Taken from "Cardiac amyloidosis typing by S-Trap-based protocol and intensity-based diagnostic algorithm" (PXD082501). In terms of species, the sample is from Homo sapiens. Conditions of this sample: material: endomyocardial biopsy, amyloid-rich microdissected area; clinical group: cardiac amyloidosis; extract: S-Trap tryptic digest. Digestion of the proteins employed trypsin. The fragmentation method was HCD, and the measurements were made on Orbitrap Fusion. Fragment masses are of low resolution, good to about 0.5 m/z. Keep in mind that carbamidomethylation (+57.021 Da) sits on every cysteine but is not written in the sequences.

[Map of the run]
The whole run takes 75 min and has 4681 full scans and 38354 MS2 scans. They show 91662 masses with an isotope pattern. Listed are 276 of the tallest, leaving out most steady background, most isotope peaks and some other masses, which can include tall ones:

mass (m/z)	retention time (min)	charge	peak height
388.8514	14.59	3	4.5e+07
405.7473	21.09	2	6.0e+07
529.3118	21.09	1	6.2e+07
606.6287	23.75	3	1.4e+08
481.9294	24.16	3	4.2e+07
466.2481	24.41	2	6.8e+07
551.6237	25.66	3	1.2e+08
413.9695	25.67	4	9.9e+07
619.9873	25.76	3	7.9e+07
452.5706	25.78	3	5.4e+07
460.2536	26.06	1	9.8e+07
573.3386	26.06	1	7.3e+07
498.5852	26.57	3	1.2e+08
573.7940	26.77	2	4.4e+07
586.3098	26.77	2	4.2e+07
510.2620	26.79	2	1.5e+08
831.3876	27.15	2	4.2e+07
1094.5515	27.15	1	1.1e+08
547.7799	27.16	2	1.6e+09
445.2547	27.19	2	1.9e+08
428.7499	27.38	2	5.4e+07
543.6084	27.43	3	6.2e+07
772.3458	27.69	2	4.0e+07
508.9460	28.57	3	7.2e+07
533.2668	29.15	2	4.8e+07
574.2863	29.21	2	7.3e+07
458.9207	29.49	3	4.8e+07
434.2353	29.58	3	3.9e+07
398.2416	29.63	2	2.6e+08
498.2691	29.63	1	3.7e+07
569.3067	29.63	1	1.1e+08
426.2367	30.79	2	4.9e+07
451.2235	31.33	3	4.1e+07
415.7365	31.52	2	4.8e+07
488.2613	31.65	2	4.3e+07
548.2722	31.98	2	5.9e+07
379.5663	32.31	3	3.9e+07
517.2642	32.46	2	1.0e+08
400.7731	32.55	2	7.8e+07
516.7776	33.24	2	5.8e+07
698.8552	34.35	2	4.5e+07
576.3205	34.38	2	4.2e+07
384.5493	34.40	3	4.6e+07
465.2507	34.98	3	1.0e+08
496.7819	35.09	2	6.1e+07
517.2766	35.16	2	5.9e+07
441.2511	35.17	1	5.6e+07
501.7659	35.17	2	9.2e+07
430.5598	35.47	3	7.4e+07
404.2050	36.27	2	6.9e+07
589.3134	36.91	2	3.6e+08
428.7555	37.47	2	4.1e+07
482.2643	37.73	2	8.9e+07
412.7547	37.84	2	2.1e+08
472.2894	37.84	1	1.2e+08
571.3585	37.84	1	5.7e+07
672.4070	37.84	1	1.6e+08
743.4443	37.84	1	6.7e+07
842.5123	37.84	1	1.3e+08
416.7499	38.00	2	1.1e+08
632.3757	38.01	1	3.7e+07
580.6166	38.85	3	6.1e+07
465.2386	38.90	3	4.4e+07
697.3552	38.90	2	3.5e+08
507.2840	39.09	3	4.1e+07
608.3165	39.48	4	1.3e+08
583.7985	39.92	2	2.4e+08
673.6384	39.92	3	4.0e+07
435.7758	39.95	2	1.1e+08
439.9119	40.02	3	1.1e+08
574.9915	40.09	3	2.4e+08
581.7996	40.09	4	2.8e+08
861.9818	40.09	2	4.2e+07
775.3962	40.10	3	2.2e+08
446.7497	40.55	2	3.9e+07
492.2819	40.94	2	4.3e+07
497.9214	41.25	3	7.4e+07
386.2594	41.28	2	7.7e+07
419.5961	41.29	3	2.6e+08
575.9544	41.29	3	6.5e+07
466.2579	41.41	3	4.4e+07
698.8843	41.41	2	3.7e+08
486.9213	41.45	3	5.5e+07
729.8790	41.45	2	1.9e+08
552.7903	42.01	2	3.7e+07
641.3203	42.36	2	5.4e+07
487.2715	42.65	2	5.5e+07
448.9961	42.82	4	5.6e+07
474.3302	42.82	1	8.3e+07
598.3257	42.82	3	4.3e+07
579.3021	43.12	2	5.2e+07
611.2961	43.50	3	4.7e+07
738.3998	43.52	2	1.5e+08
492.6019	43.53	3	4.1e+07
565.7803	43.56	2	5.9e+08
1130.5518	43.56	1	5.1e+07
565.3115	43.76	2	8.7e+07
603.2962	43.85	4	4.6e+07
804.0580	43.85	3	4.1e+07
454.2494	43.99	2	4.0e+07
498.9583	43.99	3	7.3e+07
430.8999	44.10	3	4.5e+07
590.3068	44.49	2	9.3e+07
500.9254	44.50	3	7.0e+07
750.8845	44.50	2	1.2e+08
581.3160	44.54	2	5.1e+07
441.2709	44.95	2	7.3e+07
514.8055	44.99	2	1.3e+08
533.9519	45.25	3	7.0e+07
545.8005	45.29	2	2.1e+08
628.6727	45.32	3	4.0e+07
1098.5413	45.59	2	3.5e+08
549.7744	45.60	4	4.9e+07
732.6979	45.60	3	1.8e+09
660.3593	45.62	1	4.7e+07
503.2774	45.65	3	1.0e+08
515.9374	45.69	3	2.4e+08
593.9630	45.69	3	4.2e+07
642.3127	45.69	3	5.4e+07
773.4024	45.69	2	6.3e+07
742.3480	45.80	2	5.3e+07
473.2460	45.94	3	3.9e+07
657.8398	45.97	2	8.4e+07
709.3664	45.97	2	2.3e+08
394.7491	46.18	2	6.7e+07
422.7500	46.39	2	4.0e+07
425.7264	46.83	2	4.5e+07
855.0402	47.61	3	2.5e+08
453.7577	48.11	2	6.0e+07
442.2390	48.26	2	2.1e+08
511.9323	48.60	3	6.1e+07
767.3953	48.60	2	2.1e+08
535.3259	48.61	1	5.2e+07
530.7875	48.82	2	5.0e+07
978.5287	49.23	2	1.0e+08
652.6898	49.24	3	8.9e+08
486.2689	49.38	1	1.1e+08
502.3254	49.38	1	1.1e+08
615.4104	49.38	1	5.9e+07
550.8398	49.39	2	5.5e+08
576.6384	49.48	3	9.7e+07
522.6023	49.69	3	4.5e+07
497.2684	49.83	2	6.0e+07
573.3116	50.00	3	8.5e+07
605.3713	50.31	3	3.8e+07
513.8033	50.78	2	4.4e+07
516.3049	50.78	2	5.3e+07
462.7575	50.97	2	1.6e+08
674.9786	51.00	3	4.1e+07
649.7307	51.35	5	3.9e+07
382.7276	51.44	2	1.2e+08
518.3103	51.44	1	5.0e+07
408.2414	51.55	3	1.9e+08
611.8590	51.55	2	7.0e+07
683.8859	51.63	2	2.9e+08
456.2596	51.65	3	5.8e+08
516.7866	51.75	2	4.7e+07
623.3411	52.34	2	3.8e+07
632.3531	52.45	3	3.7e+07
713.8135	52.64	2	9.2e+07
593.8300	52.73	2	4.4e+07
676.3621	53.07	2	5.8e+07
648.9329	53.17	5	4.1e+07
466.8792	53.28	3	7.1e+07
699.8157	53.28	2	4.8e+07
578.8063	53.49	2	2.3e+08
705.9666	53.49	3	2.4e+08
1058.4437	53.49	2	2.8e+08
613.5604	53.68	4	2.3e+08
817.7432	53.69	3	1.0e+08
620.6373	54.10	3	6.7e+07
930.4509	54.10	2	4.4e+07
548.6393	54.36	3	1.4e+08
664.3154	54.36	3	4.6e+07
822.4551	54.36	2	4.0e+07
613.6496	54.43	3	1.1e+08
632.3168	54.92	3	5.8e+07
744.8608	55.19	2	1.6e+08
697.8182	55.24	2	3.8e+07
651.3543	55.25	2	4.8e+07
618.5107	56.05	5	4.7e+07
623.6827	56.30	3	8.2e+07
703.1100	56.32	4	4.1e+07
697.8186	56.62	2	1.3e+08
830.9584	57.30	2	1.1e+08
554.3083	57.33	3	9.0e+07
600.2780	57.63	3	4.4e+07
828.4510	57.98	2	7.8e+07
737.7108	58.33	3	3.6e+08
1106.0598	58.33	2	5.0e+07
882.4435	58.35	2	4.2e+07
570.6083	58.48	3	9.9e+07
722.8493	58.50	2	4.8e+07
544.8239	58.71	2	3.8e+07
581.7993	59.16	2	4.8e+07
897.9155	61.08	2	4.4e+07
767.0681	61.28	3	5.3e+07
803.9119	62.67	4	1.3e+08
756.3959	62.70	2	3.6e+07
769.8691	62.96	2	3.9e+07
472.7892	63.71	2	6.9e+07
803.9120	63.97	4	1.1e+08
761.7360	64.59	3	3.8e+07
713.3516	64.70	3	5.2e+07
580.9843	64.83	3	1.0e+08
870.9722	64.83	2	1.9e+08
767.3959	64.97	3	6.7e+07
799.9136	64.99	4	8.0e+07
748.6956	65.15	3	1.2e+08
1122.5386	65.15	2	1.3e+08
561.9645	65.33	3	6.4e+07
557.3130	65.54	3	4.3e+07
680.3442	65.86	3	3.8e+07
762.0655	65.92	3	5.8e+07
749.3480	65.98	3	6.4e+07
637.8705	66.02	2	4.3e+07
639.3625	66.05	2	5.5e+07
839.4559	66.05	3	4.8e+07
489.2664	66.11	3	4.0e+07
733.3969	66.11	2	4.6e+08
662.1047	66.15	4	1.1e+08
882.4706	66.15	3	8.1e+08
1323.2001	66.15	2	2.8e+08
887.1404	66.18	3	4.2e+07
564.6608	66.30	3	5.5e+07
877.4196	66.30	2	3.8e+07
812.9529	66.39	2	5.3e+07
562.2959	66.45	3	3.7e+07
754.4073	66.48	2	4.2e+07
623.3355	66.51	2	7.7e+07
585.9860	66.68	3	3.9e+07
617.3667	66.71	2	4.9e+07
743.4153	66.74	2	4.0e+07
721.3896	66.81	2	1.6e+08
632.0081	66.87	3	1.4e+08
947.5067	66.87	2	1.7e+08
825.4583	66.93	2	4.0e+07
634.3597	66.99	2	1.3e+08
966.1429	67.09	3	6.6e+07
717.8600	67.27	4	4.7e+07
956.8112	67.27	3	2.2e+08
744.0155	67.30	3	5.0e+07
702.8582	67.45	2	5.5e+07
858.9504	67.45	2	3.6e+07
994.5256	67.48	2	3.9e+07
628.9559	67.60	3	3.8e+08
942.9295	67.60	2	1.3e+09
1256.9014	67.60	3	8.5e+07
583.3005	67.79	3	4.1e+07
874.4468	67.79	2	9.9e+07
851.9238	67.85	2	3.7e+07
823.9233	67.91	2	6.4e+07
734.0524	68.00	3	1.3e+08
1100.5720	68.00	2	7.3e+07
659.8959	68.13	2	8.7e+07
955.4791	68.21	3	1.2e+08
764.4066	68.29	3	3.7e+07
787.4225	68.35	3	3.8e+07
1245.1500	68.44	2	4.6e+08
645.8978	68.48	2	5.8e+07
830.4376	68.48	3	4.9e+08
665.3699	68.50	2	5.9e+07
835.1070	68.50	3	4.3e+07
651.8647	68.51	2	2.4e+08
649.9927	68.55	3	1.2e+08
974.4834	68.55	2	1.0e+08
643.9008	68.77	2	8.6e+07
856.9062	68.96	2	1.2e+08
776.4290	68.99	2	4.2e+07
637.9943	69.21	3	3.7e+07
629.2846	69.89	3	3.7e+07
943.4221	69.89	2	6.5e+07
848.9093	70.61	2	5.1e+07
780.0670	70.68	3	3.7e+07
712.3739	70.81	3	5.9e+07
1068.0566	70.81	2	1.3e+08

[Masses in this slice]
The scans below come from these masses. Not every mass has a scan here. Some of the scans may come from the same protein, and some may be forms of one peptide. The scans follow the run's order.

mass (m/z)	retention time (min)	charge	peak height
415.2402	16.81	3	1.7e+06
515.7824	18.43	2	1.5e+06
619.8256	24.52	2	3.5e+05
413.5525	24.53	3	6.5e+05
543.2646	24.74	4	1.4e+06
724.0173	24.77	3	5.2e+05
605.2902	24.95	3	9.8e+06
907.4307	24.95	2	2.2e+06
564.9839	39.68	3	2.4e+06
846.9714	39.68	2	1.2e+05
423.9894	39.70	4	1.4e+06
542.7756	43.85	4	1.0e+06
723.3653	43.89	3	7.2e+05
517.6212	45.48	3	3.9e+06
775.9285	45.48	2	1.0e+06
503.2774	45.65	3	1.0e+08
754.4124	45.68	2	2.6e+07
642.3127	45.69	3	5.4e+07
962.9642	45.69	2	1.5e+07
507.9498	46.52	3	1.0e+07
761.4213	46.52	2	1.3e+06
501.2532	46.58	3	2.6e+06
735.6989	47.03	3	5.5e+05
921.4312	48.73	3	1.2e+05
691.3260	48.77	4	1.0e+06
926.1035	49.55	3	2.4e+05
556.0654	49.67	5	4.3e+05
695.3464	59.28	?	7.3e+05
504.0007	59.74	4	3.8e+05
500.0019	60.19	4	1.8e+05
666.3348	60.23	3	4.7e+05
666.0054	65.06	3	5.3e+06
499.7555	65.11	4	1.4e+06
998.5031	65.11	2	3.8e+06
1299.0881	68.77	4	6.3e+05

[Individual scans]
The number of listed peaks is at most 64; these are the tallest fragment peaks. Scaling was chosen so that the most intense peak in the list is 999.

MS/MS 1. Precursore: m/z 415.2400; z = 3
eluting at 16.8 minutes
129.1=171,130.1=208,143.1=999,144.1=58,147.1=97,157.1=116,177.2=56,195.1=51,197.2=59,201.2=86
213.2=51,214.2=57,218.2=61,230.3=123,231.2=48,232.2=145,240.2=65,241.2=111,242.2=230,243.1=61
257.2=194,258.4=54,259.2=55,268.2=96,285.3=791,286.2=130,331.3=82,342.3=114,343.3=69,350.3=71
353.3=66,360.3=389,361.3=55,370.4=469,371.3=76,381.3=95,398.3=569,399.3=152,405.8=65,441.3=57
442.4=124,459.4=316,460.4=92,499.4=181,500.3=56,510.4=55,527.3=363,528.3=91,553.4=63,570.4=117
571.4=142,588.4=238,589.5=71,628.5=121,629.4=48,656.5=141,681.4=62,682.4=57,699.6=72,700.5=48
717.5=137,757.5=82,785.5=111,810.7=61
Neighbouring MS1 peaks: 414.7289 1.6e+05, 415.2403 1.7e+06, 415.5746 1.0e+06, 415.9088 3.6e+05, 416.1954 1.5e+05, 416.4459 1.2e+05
Plausible peptides:
- RQLEEEVK(+14.02)AK, probability 60%
- RQLEEEIKAK, probability 25%
The fragments do not clearly separate these candidates.
Peaks accounted for under the best match:
ion	m/z
a1 or y1-H2O	129.1
y1-NH3	130.1
b2^2	143.1
y1	147.1
y2-NH3	201.2
y2	218.2
y4^2	230.3
a2	257.2
b2-NH3	268.2
b2	285.3
y3-H2O	342.3
y3	360.3
y3 isotope	361.3
a3	370.4
b3-NH3	381.3
b3	398.3
b3 isotope	399.3
y4-H2O	441.3
y4-NH3	442.4
y4	459.4
y4 isotope	460.4
a4	499.4
b4-NH3	510.4
b4	527.3
b4 isotope	528.3
y5-H2O	570.4
y5-NH3	571.4
y5	588.4
y5 isotope	589.5
b5	656.5
y6	717.5
b6	785.5

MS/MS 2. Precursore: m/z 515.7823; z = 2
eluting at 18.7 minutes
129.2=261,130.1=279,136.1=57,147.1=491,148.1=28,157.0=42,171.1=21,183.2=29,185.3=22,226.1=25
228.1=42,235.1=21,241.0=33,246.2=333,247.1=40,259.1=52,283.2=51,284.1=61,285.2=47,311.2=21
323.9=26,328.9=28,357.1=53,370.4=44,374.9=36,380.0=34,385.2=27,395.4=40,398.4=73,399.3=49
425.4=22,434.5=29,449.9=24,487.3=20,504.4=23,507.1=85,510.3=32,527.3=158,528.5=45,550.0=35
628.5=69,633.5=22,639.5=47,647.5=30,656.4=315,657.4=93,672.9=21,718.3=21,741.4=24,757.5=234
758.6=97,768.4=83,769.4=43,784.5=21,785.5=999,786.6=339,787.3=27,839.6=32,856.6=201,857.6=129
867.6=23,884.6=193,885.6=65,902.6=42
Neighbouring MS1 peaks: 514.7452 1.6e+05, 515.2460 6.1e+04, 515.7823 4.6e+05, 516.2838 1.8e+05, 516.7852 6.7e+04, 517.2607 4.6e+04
Plausible peptides:
- RQLEEEVK, probability 99%
Peaks accounted for:
ion	m/z
a1 or y1-H2O	129.2
y1	147.1
y2	246.2
a3	370.4
b3	398.4
y4-NH3	487.3
y4	504.4
prec-H2O^2	507.1
b4-NH3	510.3
b4	527.3
b4 isotope	528.5
b5-NH3	639.5
b5	656.4
b5 isotope	657.4
a6	757.5
b6-NH3	768.4
b6-NH3 isotope	769.4
b6	785.5
b6 isotope	786.6
a7 or y7-H2O	856.6
b7	884.6
b7 isotope	885.6

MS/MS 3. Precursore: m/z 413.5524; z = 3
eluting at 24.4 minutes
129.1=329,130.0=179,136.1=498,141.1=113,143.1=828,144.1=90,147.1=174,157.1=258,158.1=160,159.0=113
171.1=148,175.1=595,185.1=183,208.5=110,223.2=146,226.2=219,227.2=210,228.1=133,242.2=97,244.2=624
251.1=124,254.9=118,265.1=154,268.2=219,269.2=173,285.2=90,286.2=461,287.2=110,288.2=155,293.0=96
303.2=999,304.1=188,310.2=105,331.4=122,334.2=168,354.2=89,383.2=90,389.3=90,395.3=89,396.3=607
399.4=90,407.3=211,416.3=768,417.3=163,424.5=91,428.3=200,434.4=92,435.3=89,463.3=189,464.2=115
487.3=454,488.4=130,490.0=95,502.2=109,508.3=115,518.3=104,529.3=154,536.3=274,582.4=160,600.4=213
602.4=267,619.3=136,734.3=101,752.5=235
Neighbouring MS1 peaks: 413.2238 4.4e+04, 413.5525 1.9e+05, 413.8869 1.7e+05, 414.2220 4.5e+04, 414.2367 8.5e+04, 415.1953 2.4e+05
Plausible peptides:
- TK(+14.02)YETDAIQR, probability 90%
Peaks accounted for:
ion	m/z
Imm-Y	136.1
y1	175.1
b2-H2O	226.2
b2	244.2
y2-NH3	286.2
y2	303.2
b3-H2O	389.3
b3	407.3
y3	416.3
y3 isotope	417.3
y4	487.3
y4 isotope	488.4
b4-H2O	518.3
b4	536.3
y5	602.4
b6	752.5

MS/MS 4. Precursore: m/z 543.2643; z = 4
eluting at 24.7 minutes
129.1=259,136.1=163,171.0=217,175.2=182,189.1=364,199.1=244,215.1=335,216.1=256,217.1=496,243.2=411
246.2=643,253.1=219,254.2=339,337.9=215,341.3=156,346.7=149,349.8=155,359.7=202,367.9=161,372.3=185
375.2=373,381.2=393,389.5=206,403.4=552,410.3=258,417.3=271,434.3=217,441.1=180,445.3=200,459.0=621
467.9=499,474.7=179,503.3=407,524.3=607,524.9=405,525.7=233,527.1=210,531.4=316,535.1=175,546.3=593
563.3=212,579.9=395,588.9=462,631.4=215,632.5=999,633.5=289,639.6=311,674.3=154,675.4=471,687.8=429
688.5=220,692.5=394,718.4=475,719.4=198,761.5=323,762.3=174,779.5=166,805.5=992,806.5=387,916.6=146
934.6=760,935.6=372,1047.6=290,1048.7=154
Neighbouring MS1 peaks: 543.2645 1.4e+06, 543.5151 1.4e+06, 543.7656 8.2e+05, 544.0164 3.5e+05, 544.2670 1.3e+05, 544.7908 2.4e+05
Plausible peptides:
- QK(+14.02)YEESQSELESSQKEAR, probability 90%
Peaks accounted for:
ion	m/z
Imm-Y	136.1
y1	175.2
a2	243.2
y2	246.2
b2-H2O	253.1
b2-NH3	254.2
b5^2	346.7
y6^2	359.7
y3	375.2
y7^2	403.4
b3-NH3	417.3
b3	434.3
y8^2	467.9
y4	503.3
y9^2	524.3
b4-NH3	546.3
b4	563.3
y15^3 or y10-H2O^2	579.9
y10^2	588.9
y5	631.4
y11^2	632.5
b5-H2O or b11-H2O^2	674.3
b5	692.5
y6	718.4
y6 isotope	719.4
b6	779.5
y7	805.5
y7 isotope	806.5
y8	934.6
y8 isotope	935.6
y9	1047.6
y9 isotope	1048.7

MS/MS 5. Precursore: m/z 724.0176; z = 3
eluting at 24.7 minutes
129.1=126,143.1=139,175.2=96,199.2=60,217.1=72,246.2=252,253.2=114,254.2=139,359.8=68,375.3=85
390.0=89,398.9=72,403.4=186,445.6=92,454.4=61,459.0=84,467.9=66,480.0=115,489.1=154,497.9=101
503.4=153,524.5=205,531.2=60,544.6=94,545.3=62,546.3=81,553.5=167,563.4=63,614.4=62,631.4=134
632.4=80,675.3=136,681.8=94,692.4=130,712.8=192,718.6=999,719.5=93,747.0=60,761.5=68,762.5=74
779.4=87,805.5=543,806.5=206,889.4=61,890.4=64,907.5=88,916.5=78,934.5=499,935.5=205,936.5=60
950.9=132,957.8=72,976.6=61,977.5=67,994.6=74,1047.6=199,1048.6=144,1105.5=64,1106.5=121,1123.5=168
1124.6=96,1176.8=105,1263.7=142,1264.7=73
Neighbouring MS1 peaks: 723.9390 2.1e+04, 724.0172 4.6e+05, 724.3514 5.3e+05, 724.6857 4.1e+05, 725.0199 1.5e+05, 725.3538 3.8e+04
Same neutral mass as scan 4, in a different charge state and at about the same time. Shared peaks include scan 4's y5, y6^2, y7, y7^2, y8, y8^2, y9 and y9^2.
Plausible peptides:
- QK(+14.02)YEESQSELESSQKEAR, probability 90%
Peaks accounted for:
ion	m/z
y1	175.2
y2	246.2
b2-H2O	253.2
b2-NH3	254.2
y6^2	359.8
y3	375.3
y7^2	403.4
b7^2	454.4
y8^2	467.9
b8^2	497.9
y4	503.4
y9^2	524.5
b4-H2O	545.3
b4-NH3	546.3
b9-H2O^2	553.5
b4	563.4
y5-NH3	614.4
y5	631.4
y17^3	681.8
b5	692.4
b6-NH3	762.5
b6	779.4
y7	805.5
y7 isotope	806.5
b7-NH3	890.4
b7	907.5
y8-H2O	916.5
y8	934.5
y8 isotope	935.5
y16^2	950.9
b8-H2O	976.6
b8-NH3	977.5
b8	994.6
y9	1047.6
y9 isotope	1048.6
b9-H2O	1105.5
b9-NH3	1106.5
b9	1123.5
b9 isotope	1124.6
y10	1176.8
y11	1263.7
y11 isotope	1264.7

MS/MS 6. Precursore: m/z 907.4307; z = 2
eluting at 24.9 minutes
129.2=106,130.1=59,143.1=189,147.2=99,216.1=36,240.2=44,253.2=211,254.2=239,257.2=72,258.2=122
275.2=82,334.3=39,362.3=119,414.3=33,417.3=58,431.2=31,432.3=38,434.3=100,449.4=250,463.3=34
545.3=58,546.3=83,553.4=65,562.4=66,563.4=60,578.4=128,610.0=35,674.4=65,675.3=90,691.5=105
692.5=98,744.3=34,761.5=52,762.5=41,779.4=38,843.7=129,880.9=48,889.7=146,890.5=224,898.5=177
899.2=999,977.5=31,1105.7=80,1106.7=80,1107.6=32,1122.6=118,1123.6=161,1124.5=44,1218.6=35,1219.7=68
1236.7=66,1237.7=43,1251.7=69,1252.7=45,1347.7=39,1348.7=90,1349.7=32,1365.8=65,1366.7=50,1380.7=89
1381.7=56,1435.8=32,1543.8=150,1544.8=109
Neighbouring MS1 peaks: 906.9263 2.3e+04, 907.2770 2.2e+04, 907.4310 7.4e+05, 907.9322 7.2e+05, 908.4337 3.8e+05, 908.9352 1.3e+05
Relative to scan 4, this peptide measures about 356.18 Da lighter. Recurring here: that scan's b3, b4 and b6. Shifted by that mass: scan 4's y4 to 147.2 (y1 here), y5 to 275.2 (y2 here), y6 to 362.3 (y3 here), y7 to 449.4 (y4 here), y8 to 578.4 (y5 here).
Plausible peptides:
- QK(+14.02)YEESQSELESSQK, probability 85%
Peaks accounted for:
ion	m/z
y1-H2O	129.2
y1	147.2
b2-H2O	253.2
b2-NH3	254.2
y2-H2O	257.2
y2-NH3	258.2
y2	275.2
y3	362.3
b3-NH3	417.3
y4-H2O	431.2
y4-NH3	432.3
b3	434.3
y4	449.4
b4-H2O	545.3
b4-NH3	546.3
b4	563.4
y5	578.4
b5-NH3	675.3
y6	691.5
b6-H2O	761.5
b6	779.4
y14^2	843.7
b7-NH3 or y8-NH3	890.5
prec-H2O^2	898.5
b8-NH3	977.5
b9-H2O or y10-NH3	1105.7
y10	1122.6
b9	1123.6
b9 isotope	1124.5
b10-H2O	1218.6
b10-NH3	1219.7
b10	1236.7
b10 isotope	1237.7
y11	1251.7
y11 isotope	1252.7
b11-H2O	1347.7
b11-NH3	1348.7
b11-NH3 isotope	1349.7
b11	1365.8
b11 isotope	1366.7
y12	1380.7
y12 isotope	1381.7
b12-NH3	1435.8
y13	1543.8
y13 isotope	1544.8

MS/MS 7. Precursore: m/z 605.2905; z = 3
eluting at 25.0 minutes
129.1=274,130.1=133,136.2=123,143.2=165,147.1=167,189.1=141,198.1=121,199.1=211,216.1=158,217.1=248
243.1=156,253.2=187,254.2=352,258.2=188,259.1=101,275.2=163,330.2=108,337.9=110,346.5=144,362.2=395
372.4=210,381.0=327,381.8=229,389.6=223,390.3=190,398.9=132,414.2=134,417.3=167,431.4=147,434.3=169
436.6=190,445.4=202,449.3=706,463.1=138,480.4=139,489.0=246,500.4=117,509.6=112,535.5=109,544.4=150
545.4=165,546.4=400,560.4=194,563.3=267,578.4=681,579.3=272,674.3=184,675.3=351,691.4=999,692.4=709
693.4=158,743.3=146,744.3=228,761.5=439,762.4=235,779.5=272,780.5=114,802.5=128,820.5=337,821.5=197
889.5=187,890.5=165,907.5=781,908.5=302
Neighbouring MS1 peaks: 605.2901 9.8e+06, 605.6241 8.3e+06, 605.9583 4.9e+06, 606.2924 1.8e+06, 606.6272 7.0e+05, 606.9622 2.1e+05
The same neutral mass as scan 6, at another charge and at about the same time. Recurring here: that scan's b4, b6, y1, y2, y3, y4, y5 and y6.
Plausible peptides:
- QK(+14.02)YEESQSELESSQK, probability 75%
Peaks accounted for:
ion	m/z
Imm-Y	136.2
y1	147.1
b2-H2O	253.2
b2-NH3	254.2
y2-NH3	258.2
y2	275.2
y3	362.2
b3-NH3	417.3
b3	434.3
b7-H2O^2 or y8-H2O^2	445.4
y4	449.3
b8-H2O^2	489.0
b4-H2O	545.4
b4-NH3	546.4
y5-H2O	560.4
b4	563.3
y5	578.4
y5 isotope	579.3
b5-NH3	675.3
y6	691.4
b6-H2O or b13-H2O^2	761.5
b6	779.5
b6 isotope	780.5
y7	820.5
y7 isotope	821.5
y8 or b7	907.5

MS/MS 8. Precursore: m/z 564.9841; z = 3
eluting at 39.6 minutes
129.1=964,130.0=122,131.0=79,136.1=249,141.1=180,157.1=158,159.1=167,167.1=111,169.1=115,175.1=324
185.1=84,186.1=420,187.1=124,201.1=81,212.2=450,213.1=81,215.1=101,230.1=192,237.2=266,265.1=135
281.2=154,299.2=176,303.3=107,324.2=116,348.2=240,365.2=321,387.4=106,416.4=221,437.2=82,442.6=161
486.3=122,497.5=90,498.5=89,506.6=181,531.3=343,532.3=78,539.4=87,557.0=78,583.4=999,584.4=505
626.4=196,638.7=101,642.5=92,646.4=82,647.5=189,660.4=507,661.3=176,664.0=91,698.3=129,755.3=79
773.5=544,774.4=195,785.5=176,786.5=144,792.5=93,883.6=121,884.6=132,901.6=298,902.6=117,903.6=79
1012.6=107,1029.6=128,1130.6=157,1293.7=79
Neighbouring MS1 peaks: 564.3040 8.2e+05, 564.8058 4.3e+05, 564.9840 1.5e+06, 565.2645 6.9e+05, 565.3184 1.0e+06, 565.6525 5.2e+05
Plausible peptides:
- GKLTYTQQLEDLKR, probability 99%
Peaks accounted for:
ion	m/z
Imm-Y	136.1
y1-H2O	157.1
b2-NH3	169.1
y1	175.1
b2	186.1
b3-H2O	281.2
b3	299.2
y2	303.3
y6^2	387.4
y3	416.4
y4	531.3
y4 isotope	532.3
y9-H2O^2	557.0
y5-H2O	642.5
b6-H2O	646.4
y10^2	647.5
y5	660.4
y5 isotope	661.3
y11^2	698.3
y6-H2O	755.3
y6	773.5
b7	792.5
y7	901.6
y7 isotope	902.6
y8-NH3	1012.6
y8	1029.6
y9	1130.6
y10	1293.7

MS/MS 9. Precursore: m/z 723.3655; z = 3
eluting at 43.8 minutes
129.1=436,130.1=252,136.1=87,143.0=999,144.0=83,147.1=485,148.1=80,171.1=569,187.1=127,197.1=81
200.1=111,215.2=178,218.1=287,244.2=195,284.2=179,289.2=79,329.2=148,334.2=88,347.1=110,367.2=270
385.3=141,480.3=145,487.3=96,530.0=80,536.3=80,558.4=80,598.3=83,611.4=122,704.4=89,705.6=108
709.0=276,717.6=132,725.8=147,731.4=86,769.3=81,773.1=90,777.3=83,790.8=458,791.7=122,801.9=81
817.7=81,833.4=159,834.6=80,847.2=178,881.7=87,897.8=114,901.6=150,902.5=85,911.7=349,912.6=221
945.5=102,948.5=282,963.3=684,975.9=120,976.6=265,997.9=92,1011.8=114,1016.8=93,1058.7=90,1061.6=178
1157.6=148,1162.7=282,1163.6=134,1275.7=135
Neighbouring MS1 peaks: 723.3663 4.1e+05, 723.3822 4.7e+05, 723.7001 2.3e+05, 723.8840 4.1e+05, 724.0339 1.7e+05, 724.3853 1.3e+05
Plausible peptides:
- TK(+14.02)YETDAIQRTEELEEAK, probability 85%
Peaks accounted for:
ion	m/z
y1-H2O	129.1
Imm-Y	136.1
y1	147.1
y2-H2O	200.1
y2	218.1
b2	244.2
y3-H2O	329.2
y3	347.1
b4	536.3
y12^2	709.0
b12^2	725.8
b13^2	790.8
b14^2 or y7	847.2
y15^2	881.7
b15^2	911.7
y8	948.5
y16^2	963.3
b16^2	975.9
b17^2	1011.8

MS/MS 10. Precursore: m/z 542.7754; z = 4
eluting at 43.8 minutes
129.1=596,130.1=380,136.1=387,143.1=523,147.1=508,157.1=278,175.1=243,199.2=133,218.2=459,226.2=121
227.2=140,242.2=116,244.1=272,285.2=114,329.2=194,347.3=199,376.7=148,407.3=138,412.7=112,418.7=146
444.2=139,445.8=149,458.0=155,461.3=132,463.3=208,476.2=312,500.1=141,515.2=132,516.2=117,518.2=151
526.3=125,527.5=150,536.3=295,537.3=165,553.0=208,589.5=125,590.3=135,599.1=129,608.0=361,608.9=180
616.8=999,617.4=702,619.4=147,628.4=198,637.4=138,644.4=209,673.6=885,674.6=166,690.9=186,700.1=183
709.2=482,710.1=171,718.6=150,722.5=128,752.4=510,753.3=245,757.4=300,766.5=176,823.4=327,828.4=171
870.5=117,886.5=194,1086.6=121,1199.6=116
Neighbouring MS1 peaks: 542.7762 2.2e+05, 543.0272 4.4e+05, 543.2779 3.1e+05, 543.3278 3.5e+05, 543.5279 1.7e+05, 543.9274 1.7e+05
The same neutral mass as scan 9, at another charge and at about the same time. Recurring here: scan 9's b2, b4, y1, y2, y3 and y12^2.
Plausible peptides:
- TK(+14.02)YETDAIQRTEELEEAK, probability 90%
Peaks accounted for:
ion	m/z
y1-H2O	129.1
Imm-Y	136.1
y1	147.1
y2	218.2
b2-H2O	226.2
b2-NH3	227.2
b2	244.1
y3-H2O	329.2
y3	347.3
b6^2	376.7
b3	407.3
y4	476.2
b4-H2O	518.2
b13^3	527.5
b4	536.3
y9^2	553.0
b15^3 or y10-H2O^2	608.0
y10^2	616.8
b5-H2O	619.4
b5	637.4
y11^2	673.6
y12-H2O^2	700.1
y12^2	709.2
b6	752.4
b6 isotope	753.3
y13-H2O^2	757.4
y13^2	766.5
b7	823.4
y9-H2O	1086.6

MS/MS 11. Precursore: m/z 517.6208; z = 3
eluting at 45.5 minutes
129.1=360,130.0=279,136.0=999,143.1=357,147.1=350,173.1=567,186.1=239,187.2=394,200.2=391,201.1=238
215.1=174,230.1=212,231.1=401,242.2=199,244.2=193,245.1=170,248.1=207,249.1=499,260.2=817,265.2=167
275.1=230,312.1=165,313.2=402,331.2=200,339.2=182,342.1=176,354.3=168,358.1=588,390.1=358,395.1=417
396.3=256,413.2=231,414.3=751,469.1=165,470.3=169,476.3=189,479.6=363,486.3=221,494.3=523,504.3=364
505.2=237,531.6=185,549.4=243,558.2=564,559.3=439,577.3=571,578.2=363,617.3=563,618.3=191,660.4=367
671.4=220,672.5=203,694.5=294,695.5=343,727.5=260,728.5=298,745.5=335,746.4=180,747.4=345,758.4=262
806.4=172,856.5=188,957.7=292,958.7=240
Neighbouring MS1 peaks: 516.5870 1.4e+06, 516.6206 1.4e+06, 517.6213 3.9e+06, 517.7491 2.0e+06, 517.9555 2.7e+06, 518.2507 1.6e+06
Plausible peptides:
- GK(+14.02)LTYTQQLEDLK, probability 85%
Peaks accounted for:
ion	m/z
y1-H2O	129.1
Imm-Y	136.0
y1	147.1
b2	200.2
y2-H2O	242.2
y2	260.2
b3	313.2
b4	414.3
y4-H2O	486.3
y4	504.3
b5	577.3
y5	617.3
y5 isotope	618.3
y6	745.5
y6 isotope	746.4
y12^2	747.4
b7	806.4
y7-NH3	856.5

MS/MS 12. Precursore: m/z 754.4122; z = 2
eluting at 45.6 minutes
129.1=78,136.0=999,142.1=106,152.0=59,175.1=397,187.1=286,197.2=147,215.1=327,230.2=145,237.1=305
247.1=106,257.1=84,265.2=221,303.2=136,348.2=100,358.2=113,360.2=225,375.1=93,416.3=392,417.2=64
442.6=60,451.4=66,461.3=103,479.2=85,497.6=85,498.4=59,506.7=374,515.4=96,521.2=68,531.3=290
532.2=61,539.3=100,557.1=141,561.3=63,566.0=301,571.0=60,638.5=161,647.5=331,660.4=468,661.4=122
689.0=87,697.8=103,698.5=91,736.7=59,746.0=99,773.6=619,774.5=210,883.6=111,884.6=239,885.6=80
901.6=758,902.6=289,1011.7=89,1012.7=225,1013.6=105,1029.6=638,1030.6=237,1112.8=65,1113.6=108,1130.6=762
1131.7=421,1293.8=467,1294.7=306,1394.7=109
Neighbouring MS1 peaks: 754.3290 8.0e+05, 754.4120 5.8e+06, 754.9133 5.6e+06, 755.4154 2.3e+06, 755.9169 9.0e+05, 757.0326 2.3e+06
Relative to scan 8, this peptide measures about 185.12 Da lighter. Shared peaks include scan 8's y5, y6, y7, y8, y9, y10, y10^2 and y11^2.
Plausible peptides:
- LTYTQQLEDLKR, probability 99%
Peaks accounted for:
ion	m/z
Imm-Y	136.0
y1	175.1
a2	187.1
b2-H2O	197.2
b2	215.1
y2	303.2
b3-H2O	360.2
y3	416.3
y3 isotope	417.2
b4-H2O	461.3
b4	479.2
y8^2	515.4
y4	531.3
y4 isotope	532.2
y9^2	566.0
y10-H2O^2	638.5
y10^2	647.5
y5	660.4
y5 isotope	661.4
y11-H2O^2	689.0
y11^2	697.8
y6	773.6
y6 isotope	774.5
y7-NH3	884.6
y7-NH3 isotope	885.6
y7	901.6
y7 isotope	902.6
y8-NH3	1012.7
y8-NH3 isotope	1013.6
y8	1029.6
y8 isotope	1030.6
y9-H2O	1112.8
y9-NH3	1113.6
y9	1130.6
y9 isotope	1131.7
y10	1293.8
y10 isotope	1294.7
y11	1394.7

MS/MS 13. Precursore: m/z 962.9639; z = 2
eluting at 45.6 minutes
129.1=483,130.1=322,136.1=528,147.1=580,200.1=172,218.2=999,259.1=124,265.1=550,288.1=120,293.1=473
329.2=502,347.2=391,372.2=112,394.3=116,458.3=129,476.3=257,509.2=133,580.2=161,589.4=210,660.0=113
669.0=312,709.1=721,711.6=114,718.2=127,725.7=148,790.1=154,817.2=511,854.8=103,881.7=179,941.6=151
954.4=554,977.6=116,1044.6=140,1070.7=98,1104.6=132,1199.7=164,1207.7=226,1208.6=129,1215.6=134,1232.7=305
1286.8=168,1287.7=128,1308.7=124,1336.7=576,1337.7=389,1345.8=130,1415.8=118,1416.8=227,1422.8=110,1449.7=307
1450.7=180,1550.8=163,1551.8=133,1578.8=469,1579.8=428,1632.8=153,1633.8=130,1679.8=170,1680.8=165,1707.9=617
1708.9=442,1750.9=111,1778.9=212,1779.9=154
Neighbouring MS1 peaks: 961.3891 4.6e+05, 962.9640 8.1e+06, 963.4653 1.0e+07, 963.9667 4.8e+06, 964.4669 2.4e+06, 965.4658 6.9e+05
Compared with scan 10, the neutral mass is about 243.16 Da lighter. Recurring here: that scan's y1, y2, y3, y4 and y12^2. Moved by the same mass: that scan's b4 to 293.1 (b2 here), b5 to 394.3 (b3 here), b6 to 509.2 (b4 here), b7 to 580.2 (b5 here).
Plausible peptides:
- YETDAIQRTEELEEAK, probability 99%
Peaks accounted for:
ion	m/z
y1-H2O	129.1
y1	147.1
y2-H2O	200.1
y2	218.2
a2	265.1
b2	293.1
y3	347.2
b3	394.3
y4-H2O	458.3
y4	476.3
b4	509.2
b5	580.2
y5	589.4
b11^2	669.0
y12^2	709.1
b12^2	725.7
b13^2	790.1
y14^2	817.2
y15^2	881.7
prec-H2O^2	954.4
b8	977.6
y9	1104.6
b10	1207.7
b10 isotope	1208.6
y10-NH3	1215.6
y10	1232.7
b11	1336.7
b11 isotope	1337.7
y11	1345.8
y12	1416.8
b12	1449.7
b12 isotope	1450.7
a13	1550.8
b13	1578.8
b13 isotope	1579.8
y14	1632.8
y14 isotope	1633.8
a14	1679.8
b14	1707.9
b14 isotope	1708.9
a15	1750.9
b15	1778.9
b15 isotope	1779.9

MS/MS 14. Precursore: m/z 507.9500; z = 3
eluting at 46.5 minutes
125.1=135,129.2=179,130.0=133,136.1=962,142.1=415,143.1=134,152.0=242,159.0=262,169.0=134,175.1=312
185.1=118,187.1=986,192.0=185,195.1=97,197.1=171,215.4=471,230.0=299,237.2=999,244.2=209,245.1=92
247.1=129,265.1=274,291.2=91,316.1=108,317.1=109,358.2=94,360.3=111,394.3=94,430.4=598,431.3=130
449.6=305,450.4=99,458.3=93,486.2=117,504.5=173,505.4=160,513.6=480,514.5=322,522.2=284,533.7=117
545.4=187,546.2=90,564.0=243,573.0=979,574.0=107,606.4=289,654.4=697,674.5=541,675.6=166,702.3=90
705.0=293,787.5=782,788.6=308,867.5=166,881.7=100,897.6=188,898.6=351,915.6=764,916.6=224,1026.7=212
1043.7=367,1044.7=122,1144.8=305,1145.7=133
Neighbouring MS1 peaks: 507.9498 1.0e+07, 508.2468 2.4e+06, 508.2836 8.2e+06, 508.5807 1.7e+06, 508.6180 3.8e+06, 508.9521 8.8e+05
Compared with scan 12, this peptide measures about 14.02 Da heavier. The peaks in common include that scan's b2 and y1. Shifted by that mass: that scan's y3 to 430.4, y4 to 545.4, y5 to 674.5, y6 to 787.5, y7 to 915.6.
Plausible peptides:
- LTYTQQLEDLK(+14.02)R, probability 90%
Peaks accounted for:
ion	m/z
Imm-Y	136.1
y1	175.1
a2	187.1
b2-H2O	197.1
b2	215.4
b3-H2O	360.3
y6^2	394.3
y3	430.4
y3 isotope	431.3
y7^2	458.3
y8^2	522.2
y4	545.4
y4 isotope	546.2
y9-H2O^2	564.0
y9^2	573.0
y10^2	654.4
y5	674.5
y5 isotope	675.6
y11^2	705.0
y6	787.5
y6 isotope	788.6
y7-H2O	897.6
y7	915.6
y7 isotope	916.6
y8-NH3	1026.7
y8	1043.7
y8 isotope	1044.7
y9	1144.8
y9 isotope	1145.7

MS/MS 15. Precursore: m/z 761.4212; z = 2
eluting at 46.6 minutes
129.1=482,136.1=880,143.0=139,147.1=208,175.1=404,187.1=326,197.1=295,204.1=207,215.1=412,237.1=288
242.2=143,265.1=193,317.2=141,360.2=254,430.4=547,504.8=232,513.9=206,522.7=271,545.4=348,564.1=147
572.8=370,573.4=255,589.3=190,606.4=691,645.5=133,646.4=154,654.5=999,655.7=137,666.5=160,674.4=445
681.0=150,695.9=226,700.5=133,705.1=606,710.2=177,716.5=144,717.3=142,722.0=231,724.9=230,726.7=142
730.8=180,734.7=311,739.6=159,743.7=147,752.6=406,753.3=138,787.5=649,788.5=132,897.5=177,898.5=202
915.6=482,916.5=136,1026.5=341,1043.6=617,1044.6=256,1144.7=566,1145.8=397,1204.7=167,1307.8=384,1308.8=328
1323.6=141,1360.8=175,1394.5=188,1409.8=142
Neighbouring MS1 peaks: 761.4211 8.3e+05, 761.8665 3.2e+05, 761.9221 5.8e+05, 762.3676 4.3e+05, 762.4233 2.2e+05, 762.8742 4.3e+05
Same neutral mass as scan 14, at another charge and at about the same time. The peaks in common include that scan's y5, y6, y7, y8, y9, y9^2, y10^2 and y11^2.
Plausible peptides:
- LTYTQQLEDLK(+14.02)R, probability 90%
Peaks accounted for:
ion	m/z
Imm-Y	136.1
y1	175.1
a2	187.1
b2-H2O	197.1
b2	215.1
y2	317.2
b3-H2O	360.2
y3	430.4
y4	545.4
y9^2	572.8
b5-H2O	589.3
y10-H2O^2	645.5
y10^2	654.5
y5	674.4
y11-H2O^2	695.9
y11^2	705.1
prec-H2O^2	752.6
y6	787.5
y6 isotope	788.5
y7-NH3	898.5
y7	915.6
y7 isotope	916.5
y8	1043.6
y8 isotope	1044.6
y9	1144.7
y9 isotope	1145.8
y10	1307.8
y10 isotope	1308.8

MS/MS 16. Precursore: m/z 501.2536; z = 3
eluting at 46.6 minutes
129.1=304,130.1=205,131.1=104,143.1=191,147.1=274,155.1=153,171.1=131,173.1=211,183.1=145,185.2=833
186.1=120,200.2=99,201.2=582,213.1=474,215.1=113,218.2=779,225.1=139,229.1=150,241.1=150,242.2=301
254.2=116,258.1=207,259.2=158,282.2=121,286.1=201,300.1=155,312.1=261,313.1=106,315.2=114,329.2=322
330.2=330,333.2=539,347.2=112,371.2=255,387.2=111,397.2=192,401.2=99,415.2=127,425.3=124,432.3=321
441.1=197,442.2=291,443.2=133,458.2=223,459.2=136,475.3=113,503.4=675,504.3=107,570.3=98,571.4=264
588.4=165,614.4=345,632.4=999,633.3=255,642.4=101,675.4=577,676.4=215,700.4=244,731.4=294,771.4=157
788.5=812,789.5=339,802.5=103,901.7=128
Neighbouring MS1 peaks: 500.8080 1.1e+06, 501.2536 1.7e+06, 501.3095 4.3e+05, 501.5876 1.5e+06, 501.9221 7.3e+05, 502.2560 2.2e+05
Plausible peptides:
- LQEAEEAVEAVN(+0.98)AK, probability 99%
Peaks accounted for:
ion	m/z
y1-H2O	129.1
y1	147.1
y2-H2O	200.2
y2-NH3	201.2
y2	218.2
b2-NH3	225.1
b2	242.2
y3-H2O	315.2
y3	333.2
b3	371.2
y4-NH3	415.2
b4-NH3	425.3
y4	432.3
b4	442.2
y5	503.4
y5 isotope	504.3
b5	571.4
y6-H2O	614.4
y6	632.4
y6 isotope	633.3
b6	700.4
y7	731.4
b7	771.4
y8	802.5

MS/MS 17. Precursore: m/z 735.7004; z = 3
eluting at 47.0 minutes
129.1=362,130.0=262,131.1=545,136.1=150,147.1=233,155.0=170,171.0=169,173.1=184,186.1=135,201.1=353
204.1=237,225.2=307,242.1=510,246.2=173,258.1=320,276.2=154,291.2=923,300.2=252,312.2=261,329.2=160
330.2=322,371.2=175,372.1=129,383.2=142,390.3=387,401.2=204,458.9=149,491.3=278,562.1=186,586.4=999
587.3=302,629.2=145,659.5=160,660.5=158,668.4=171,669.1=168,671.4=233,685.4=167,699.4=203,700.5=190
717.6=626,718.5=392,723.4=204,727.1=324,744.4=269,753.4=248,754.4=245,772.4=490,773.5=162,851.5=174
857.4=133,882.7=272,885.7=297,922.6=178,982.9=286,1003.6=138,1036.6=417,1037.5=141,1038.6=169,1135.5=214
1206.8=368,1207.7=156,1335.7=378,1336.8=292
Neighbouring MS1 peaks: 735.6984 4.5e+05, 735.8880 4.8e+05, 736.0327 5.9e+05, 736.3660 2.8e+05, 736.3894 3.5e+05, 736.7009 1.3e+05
Against scan 16, the neutral mass is about 703.34 Da heavier. The peaks in common include that scan's b2, b3 and y1. Shifted by that mass: scan 16's y3 to 1036.6 (y9 here), y4 to 1135.5 (y10 here), y5 to 1206.8 (y11 here), y6 to 1335.7 (y12 here).
Plausible peptides:
- LQEAEEAVEAVNAKCSSLEK, probability 99%
Peaks accounted for:
ion	m/z
y1-H2O	129.1
y1	147.1
b2-NH3	225.2
b2	242.1
y2	276.2
b3	371.2
y12-H2O^2	659.5
y12^2	668.4
y6	723.4
b7-H2O or y14^2	753.4
y7	851.5
y16^2	882.7
y8	922.6
y18^2	982.9
y9	1036.6
y9 isotope	1037.5
y10	1135.5
y11	1206.8
y11 isotope	1207.7
y12	1335.7
y12 isotope	1336.8

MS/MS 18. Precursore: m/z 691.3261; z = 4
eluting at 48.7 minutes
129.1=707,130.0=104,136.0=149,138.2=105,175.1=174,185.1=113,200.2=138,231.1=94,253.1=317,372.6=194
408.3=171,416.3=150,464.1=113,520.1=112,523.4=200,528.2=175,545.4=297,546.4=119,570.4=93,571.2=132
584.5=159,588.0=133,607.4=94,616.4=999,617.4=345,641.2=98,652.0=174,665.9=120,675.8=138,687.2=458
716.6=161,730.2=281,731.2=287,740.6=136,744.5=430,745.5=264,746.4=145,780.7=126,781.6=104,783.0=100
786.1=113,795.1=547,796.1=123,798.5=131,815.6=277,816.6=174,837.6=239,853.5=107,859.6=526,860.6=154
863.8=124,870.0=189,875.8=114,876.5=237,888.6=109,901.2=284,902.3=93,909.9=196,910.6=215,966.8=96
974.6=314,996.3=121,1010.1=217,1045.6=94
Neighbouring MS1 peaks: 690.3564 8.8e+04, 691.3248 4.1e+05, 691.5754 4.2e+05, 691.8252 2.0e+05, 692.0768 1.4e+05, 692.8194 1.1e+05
Plausible peptides:
- HDCDLLREQYEEETEAKAELQR, probability 99%
Peaks accounted for:
ion	m/z
Imm-Y	136.0
y1	175.1
b2	253.1
y7^2	408.3
y3	416.3
y9^2	523.4
b4	528.2
y4	545.4
y4 isotope	546.4
b9^2	584.5
y10^2	588.0
y5	616.4
y5 isotope	617.4
b10^2	665.9
prec-H2O^4	687.2
y6	744.5
y6 isotope	745.5
b12-H2O^2	786.1
b12^2	795.1
y7	815.6
y7 isotope	816.6
b13^2	859.6
b14^2	909.9
b15^2	974.6
b16^2	1010.1
y9	1045.6

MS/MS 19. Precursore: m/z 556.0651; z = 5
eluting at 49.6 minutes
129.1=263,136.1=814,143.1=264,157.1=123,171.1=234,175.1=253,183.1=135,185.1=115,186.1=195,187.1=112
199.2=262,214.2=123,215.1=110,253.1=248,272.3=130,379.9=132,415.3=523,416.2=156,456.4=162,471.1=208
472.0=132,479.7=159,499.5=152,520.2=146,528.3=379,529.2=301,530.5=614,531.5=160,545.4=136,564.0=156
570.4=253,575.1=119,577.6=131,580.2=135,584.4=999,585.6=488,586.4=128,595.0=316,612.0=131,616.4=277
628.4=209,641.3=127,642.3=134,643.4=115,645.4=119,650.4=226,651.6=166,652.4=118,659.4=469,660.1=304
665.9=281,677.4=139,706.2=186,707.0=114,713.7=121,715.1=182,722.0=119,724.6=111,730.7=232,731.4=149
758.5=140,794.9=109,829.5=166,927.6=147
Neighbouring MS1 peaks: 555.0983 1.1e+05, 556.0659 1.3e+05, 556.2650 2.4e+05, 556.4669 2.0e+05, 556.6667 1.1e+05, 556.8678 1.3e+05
Compared with scan 18, the neutral mass is about 14.01 Da heavier. Recurring here: that scan's b2, b4, b9^2, b10^2, b12^2, y1, y4 and y5. Shifted by that mass, divided by the ion's charge: that scan's y6 to 758.5, y7 to 829.5, y7^2 to 415.3, y10^2 to 595.0.
Plausible peptides:
- HDCDLLREQYEEETEAK(+14.02)AELQR, probability 90%
Peaks accounted for:
ion	m/z
Imm-Y	136.1
y1-H2O	157.1
y1	175.1
b2	253.1
y6^2	379.9
y7^2	415.3
b8^2	520.2
b4	528.3
b12^3 or y9^2	530.5
y4	545.4
b9^2	584.4
y10^2	595.0
y5	616.4
b5	641.3
y11^2	659.4
b10^2	665.9
b11^2	730.7
y6	758.5
b12^2	794.9
y7	829.5

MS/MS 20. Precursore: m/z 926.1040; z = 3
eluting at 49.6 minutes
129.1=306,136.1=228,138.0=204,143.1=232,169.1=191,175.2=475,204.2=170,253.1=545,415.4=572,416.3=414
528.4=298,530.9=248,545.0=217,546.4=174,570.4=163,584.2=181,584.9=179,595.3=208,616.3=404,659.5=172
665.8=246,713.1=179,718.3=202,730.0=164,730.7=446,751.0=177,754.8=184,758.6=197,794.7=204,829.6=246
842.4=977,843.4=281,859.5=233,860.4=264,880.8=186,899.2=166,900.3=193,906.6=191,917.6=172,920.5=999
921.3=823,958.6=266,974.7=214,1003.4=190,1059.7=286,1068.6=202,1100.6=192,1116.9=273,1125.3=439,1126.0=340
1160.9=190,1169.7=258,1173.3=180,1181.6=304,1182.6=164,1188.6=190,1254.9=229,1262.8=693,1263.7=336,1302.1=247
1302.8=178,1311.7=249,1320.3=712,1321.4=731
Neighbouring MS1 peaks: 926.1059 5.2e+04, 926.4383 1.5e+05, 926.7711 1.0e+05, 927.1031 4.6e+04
Same neutral mass as scan 19, at another charge and at about the same time. The peaks in common include scan 19's b10^2, b11^2, y1, y5, y6, y7, y7^2 and y11^2.
Plausible peptides:
- HDCDLLREQYEEETEAK(+14.02)AELQR, probability 90%
Peaks accounted for:
ion	m/z
Imm-Y	136.1
y1	175.2
b2	253.1
y7^2	415.4
b4 or y4-NH3	528.4
y5	616.3
y11^2	659.5
b10^2	665.8
y17^3	713.1
b11^2	730.7
y6	758.6
y7	829.6
y20^3	842.4
b13^2	859.5
y21^3	880.8
prec-H2O^3	920.5
y8	958.6
b15^2	974.7
y9 or y17-H2O^2	1059.7
y17^2	1068.6
b18^2 or y18-NH3^2	1116.9
y18^2	1125.3
y10	1188.6
y20^2	1262.8
b21^2	1302.1
y21^2	1320.3

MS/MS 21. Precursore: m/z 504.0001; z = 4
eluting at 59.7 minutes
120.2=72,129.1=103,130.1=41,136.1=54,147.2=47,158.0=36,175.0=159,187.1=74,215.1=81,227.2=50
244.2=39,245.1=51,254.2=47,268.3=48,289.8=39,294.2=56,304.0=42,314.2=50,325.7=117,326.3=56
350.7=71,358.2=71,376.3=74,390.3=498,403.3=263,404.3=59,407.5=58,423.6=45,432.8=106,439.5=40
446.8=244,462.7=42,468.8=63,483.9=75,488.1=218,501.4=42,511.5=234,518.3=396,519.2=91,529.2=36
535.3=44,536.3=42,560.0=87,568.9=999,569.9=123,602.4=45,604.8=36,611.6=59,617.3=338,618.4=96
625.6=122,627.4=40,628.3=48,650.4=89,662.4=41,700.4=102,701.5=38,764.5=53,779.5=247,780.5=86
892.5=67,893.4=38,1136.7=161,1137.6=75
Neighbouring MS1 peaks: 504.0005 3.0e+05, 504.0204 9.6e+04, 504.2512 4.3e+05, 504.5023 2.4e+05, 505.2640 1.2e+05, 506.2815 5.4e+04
Plausible peptides:
- HRLQN(+0.98)EIEDLM(+15.99)VDVER, probability 80%
- HRLQ(+0.98)NEIEDLM(+15.99)VDVER, probability 20%
The doubt is over which residue is modified.
Peaks accounted for under the best match:
ion	m/z
y1	175.0
b4^2	268.3
b2	294.2
b5^2	325.7
b6^2	390.3
y3	403.3
y3 isotope	404.3
b7^2	446.8
b8^2	511.5
y4	518.3
y4 isotope	519.2
b4	535.3
b9-H2O^2	560.0
b9^2	568.9
y5	617.3
y5 isotope	618.4
b10^2	625.6
b5	650.4
y6	764.5
b6	779.5
b6 isotope	780.5
b7	892.5
b7 isotope	893.4
b9	1136.7
b9 isotope	1137.6

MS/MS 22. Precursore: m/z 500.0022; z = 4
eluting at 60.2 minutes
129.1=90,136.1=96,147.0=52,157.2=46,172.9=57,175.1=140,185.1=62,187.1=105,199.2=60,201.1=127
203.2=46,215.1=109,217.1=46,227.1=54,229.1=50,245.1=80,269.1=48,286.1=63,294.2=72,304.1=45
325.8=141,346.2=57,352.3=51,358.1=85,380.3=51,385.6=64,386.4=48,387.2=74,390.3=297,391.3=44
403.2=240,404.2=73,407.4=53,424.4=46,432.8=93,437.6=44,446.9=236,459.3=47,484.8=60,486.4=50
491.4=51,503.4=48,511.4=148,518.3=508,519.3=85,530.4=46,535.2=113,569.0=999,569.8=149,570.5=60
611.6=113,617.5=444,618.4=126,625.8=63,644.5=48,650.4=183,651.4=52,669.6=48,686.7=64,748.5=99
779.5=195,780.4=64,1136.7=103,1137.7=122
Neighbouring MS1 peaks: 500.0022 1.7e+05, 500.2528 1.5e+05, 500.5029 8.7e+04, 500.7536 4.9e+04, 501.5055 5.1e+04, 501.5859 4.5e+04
Plausible peptides:
- HRLQN(+0.98)EIEDLMVDVER, probability 85%
- HRLQ(+0.98)NEIEDLMVDVER, probability 10%
The doubt is over which residue is modified.
Peaks accounted for under the best match:
ion	m/z
y1-H2O	157.2
y1	175.1
b2	294.2
y2	304.1
b5^2	325.8
b3-NH3 or b6^2	390.3
y3	403.2
y3 isotope	404.2
b3	407.4
b7^2	446.9
b8^2	511.4
y4	518.3
y4 isotope	519.3
b4	535.2
b9^2	569.0
y5	617.5
y5 isotope	618.4
b5	650.4
b5 isotope	651.4
y6	748.5
b6	779.5
b6 isotope	780.4
b9	1136.7

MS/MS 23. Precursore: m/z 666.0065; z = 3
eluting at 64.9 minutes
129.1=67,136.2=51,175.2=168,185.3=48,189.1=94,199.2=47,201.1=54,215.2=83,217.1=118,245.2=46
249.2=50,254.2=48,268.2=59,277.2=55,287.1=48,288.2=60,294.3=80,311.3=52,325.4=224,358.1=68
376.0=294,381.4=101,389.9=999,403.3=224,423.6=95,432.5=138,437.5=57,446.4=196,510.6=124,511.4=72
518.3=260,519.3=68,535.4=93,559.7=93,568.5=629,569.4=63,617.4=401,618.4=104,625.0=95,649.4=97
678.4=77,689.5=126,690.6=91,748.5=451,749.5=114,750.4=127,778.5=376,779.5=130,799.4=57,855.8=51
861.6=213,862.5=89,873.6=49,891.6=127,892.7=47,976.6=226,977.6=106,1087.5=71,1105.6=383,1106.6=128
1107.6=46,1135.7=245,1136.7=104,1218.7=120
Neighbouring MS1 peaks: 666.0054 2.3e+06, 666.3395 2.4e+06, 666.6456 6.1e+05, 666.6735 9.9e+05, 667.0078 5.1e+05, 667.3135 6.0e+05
Compared with scan 22, this peptide measures about 0.98 Da lighter. The peaks in common include that scan's b5^2, b7^2, b9^2, y1, y3, y4, y5 and y6.
Plausible peptides:
- HRLQNEIEDLMVDVER, probability 99%
Peaks accounted for:
ion	m/z
y1	175.2
b4^2	268.2
b2-NH3	277.2
y2-NH3	287.1
b2	294.3
b5^2	325.4
b6^2	389.9
y3	403.3
b7^2	446.4
y4	518.3
y4 isotope	519.3
b4	535.4
b9^2	568.5
y5	617.4
y5 isotope	618.4
b10^2	625.0
b5	649.4
y6	748.5
y6 isotope	749.5
b6	778.5
b6 isotope	779.5
y7	861.6
y7 isotope	862.5
b7-H2O	873.6
b7	891.6
b7 isotope	892.7
y8	976.6
y8 isotope	977.6
y9-H2O	1087.5
y9	1105.6
y9 isotope	1106.6
b9	1135.7
b9 isotope	1136.7
y10	1218.7

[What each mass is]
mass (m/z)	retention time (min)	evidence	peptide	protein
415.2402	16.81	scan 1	RQLEEEVK(+14.02)AK (uncertain)	MYH7, if the peptide is right
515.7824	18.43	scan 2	RQLEEEVK	MYH7
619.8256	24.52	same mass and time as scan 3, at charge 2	TK(+14.02)YETDAIQR	MYH7 (or a close relative)
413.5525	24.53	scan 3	TK(+14.02)YETDAIQR	MYH7 (or a close relative)
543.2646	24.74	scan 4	QK(+14.02)YEESQSELESSQKEAR	MYH7 (or a close relative)
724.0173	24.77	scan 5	QK(+14.02)YEESQSELESSQKEAR	MYH7 (or a close relative)
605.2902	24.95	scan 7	QK(+14.02)YEESQSELESSQK (uncertain)	MYH7 (or a close relative), if the peptide is right
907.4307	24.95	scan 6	QK(+14.02)YEESQSELESSQK	MYH7 (or a close relative)
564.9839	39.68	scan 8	GKLTYTQQLEDLKR	MYH7
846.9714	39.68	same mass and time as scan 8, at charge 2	GKLTYTQQLEDLKR	MYH7
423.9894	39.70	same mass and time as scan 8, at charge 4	GKLTYTQQLEDLKR	MYH7
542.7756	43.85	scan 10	TK(+14.02)YETDAIQRTEELEEAK	MYH7 (or a close relative)
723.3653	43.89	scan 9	TK(+14.02)YETDAIQRTEELEEAK	MYH7 (or a close relative)
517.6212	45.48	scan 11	GK(+14.02)LTYTQQLEDLK	MYH7
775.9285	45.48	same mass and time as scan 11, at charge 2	GK(+14.02)LTYTQQLEDLK	MYH7
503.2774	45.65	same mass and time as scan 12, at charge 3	LTYTQQLEDLKR	MYH7
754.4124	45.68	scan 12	LTYTQQLEDLKR	MYH7
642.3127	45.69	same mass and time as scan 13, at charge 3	YETDAIQRTEELEEAK	MYH7 (or a close relative)
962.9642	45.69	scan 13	YETDAIQRTEELEEAK	MYH7 (or a close relative)
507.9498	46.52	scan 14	LTYTQQLEDLK(+14.02)R	MYH7
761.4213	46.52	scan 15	LTYTQQLEDLK(+14.02)R	MYH7
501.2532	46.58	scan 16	LQEAEEAVEAVN(+0.98)AK	MYH7
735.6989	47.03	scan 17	LQEAEEAVEAVNAKCSSLEK	MYH7
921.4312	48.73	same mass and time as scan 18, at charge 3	HDCDLLREQYEEETEAKAELQR	MYH7 (or a close relative)
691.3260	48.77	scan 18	HDCDLLREQYEEETEAKAELQR	MYH7 (or a close relative)
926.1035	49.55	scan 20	HDCDLLREQYEEETEAK(+14.02)AELQR	MYH7 (or a close relative)
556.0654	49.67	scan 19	HDCDLLREQYEEETEAK(+14.02)AELQR	MYH7 (or a close relative)
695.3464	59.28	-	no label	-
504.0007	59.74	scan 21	HRLQN(+0.98)EIEDLM(+15.99)VDVER (site uncertain)	MYH7 (or a close relative)
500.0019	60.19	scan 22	HRLQN(+0.98)EIEDLMVDVER (site uncertain)	MYH7 (or a close relative)
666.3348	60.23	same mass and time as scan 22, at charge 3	HRLQN(+0.98)EIEDLMVDVER (site uncertain)	MYH7 (or a close relative)
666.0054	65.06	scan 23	HRLQNEIEDLMVDVER	MYH7 (or a close relative)
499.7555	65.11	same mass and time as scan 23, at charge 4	HRLQNEIEDLMVDVER	MYH7 (or a close relative)
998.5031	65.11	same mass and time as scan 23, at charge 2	HRLQNEIEDLMVDVER	MYH7 (or a close relative)
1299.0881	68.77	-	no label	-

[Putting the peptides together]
- Scans 2, 3, 4, 5, 6, 8, 9, 10, 11, 12, 13, 14, 15, 16, 17, 18, 19, 20, 21, 22 and 23: 13 peptides of Myosin-7 (MYH7, P12883). These scans cover residues 1304-1324, 1338-1359, 1373-1390, 1397-1416, 1419-1434 and 1458-1475 of its 1935 residues. 7 of the peptides could also come from a close relative. Scans 1 and 7 may belong here too.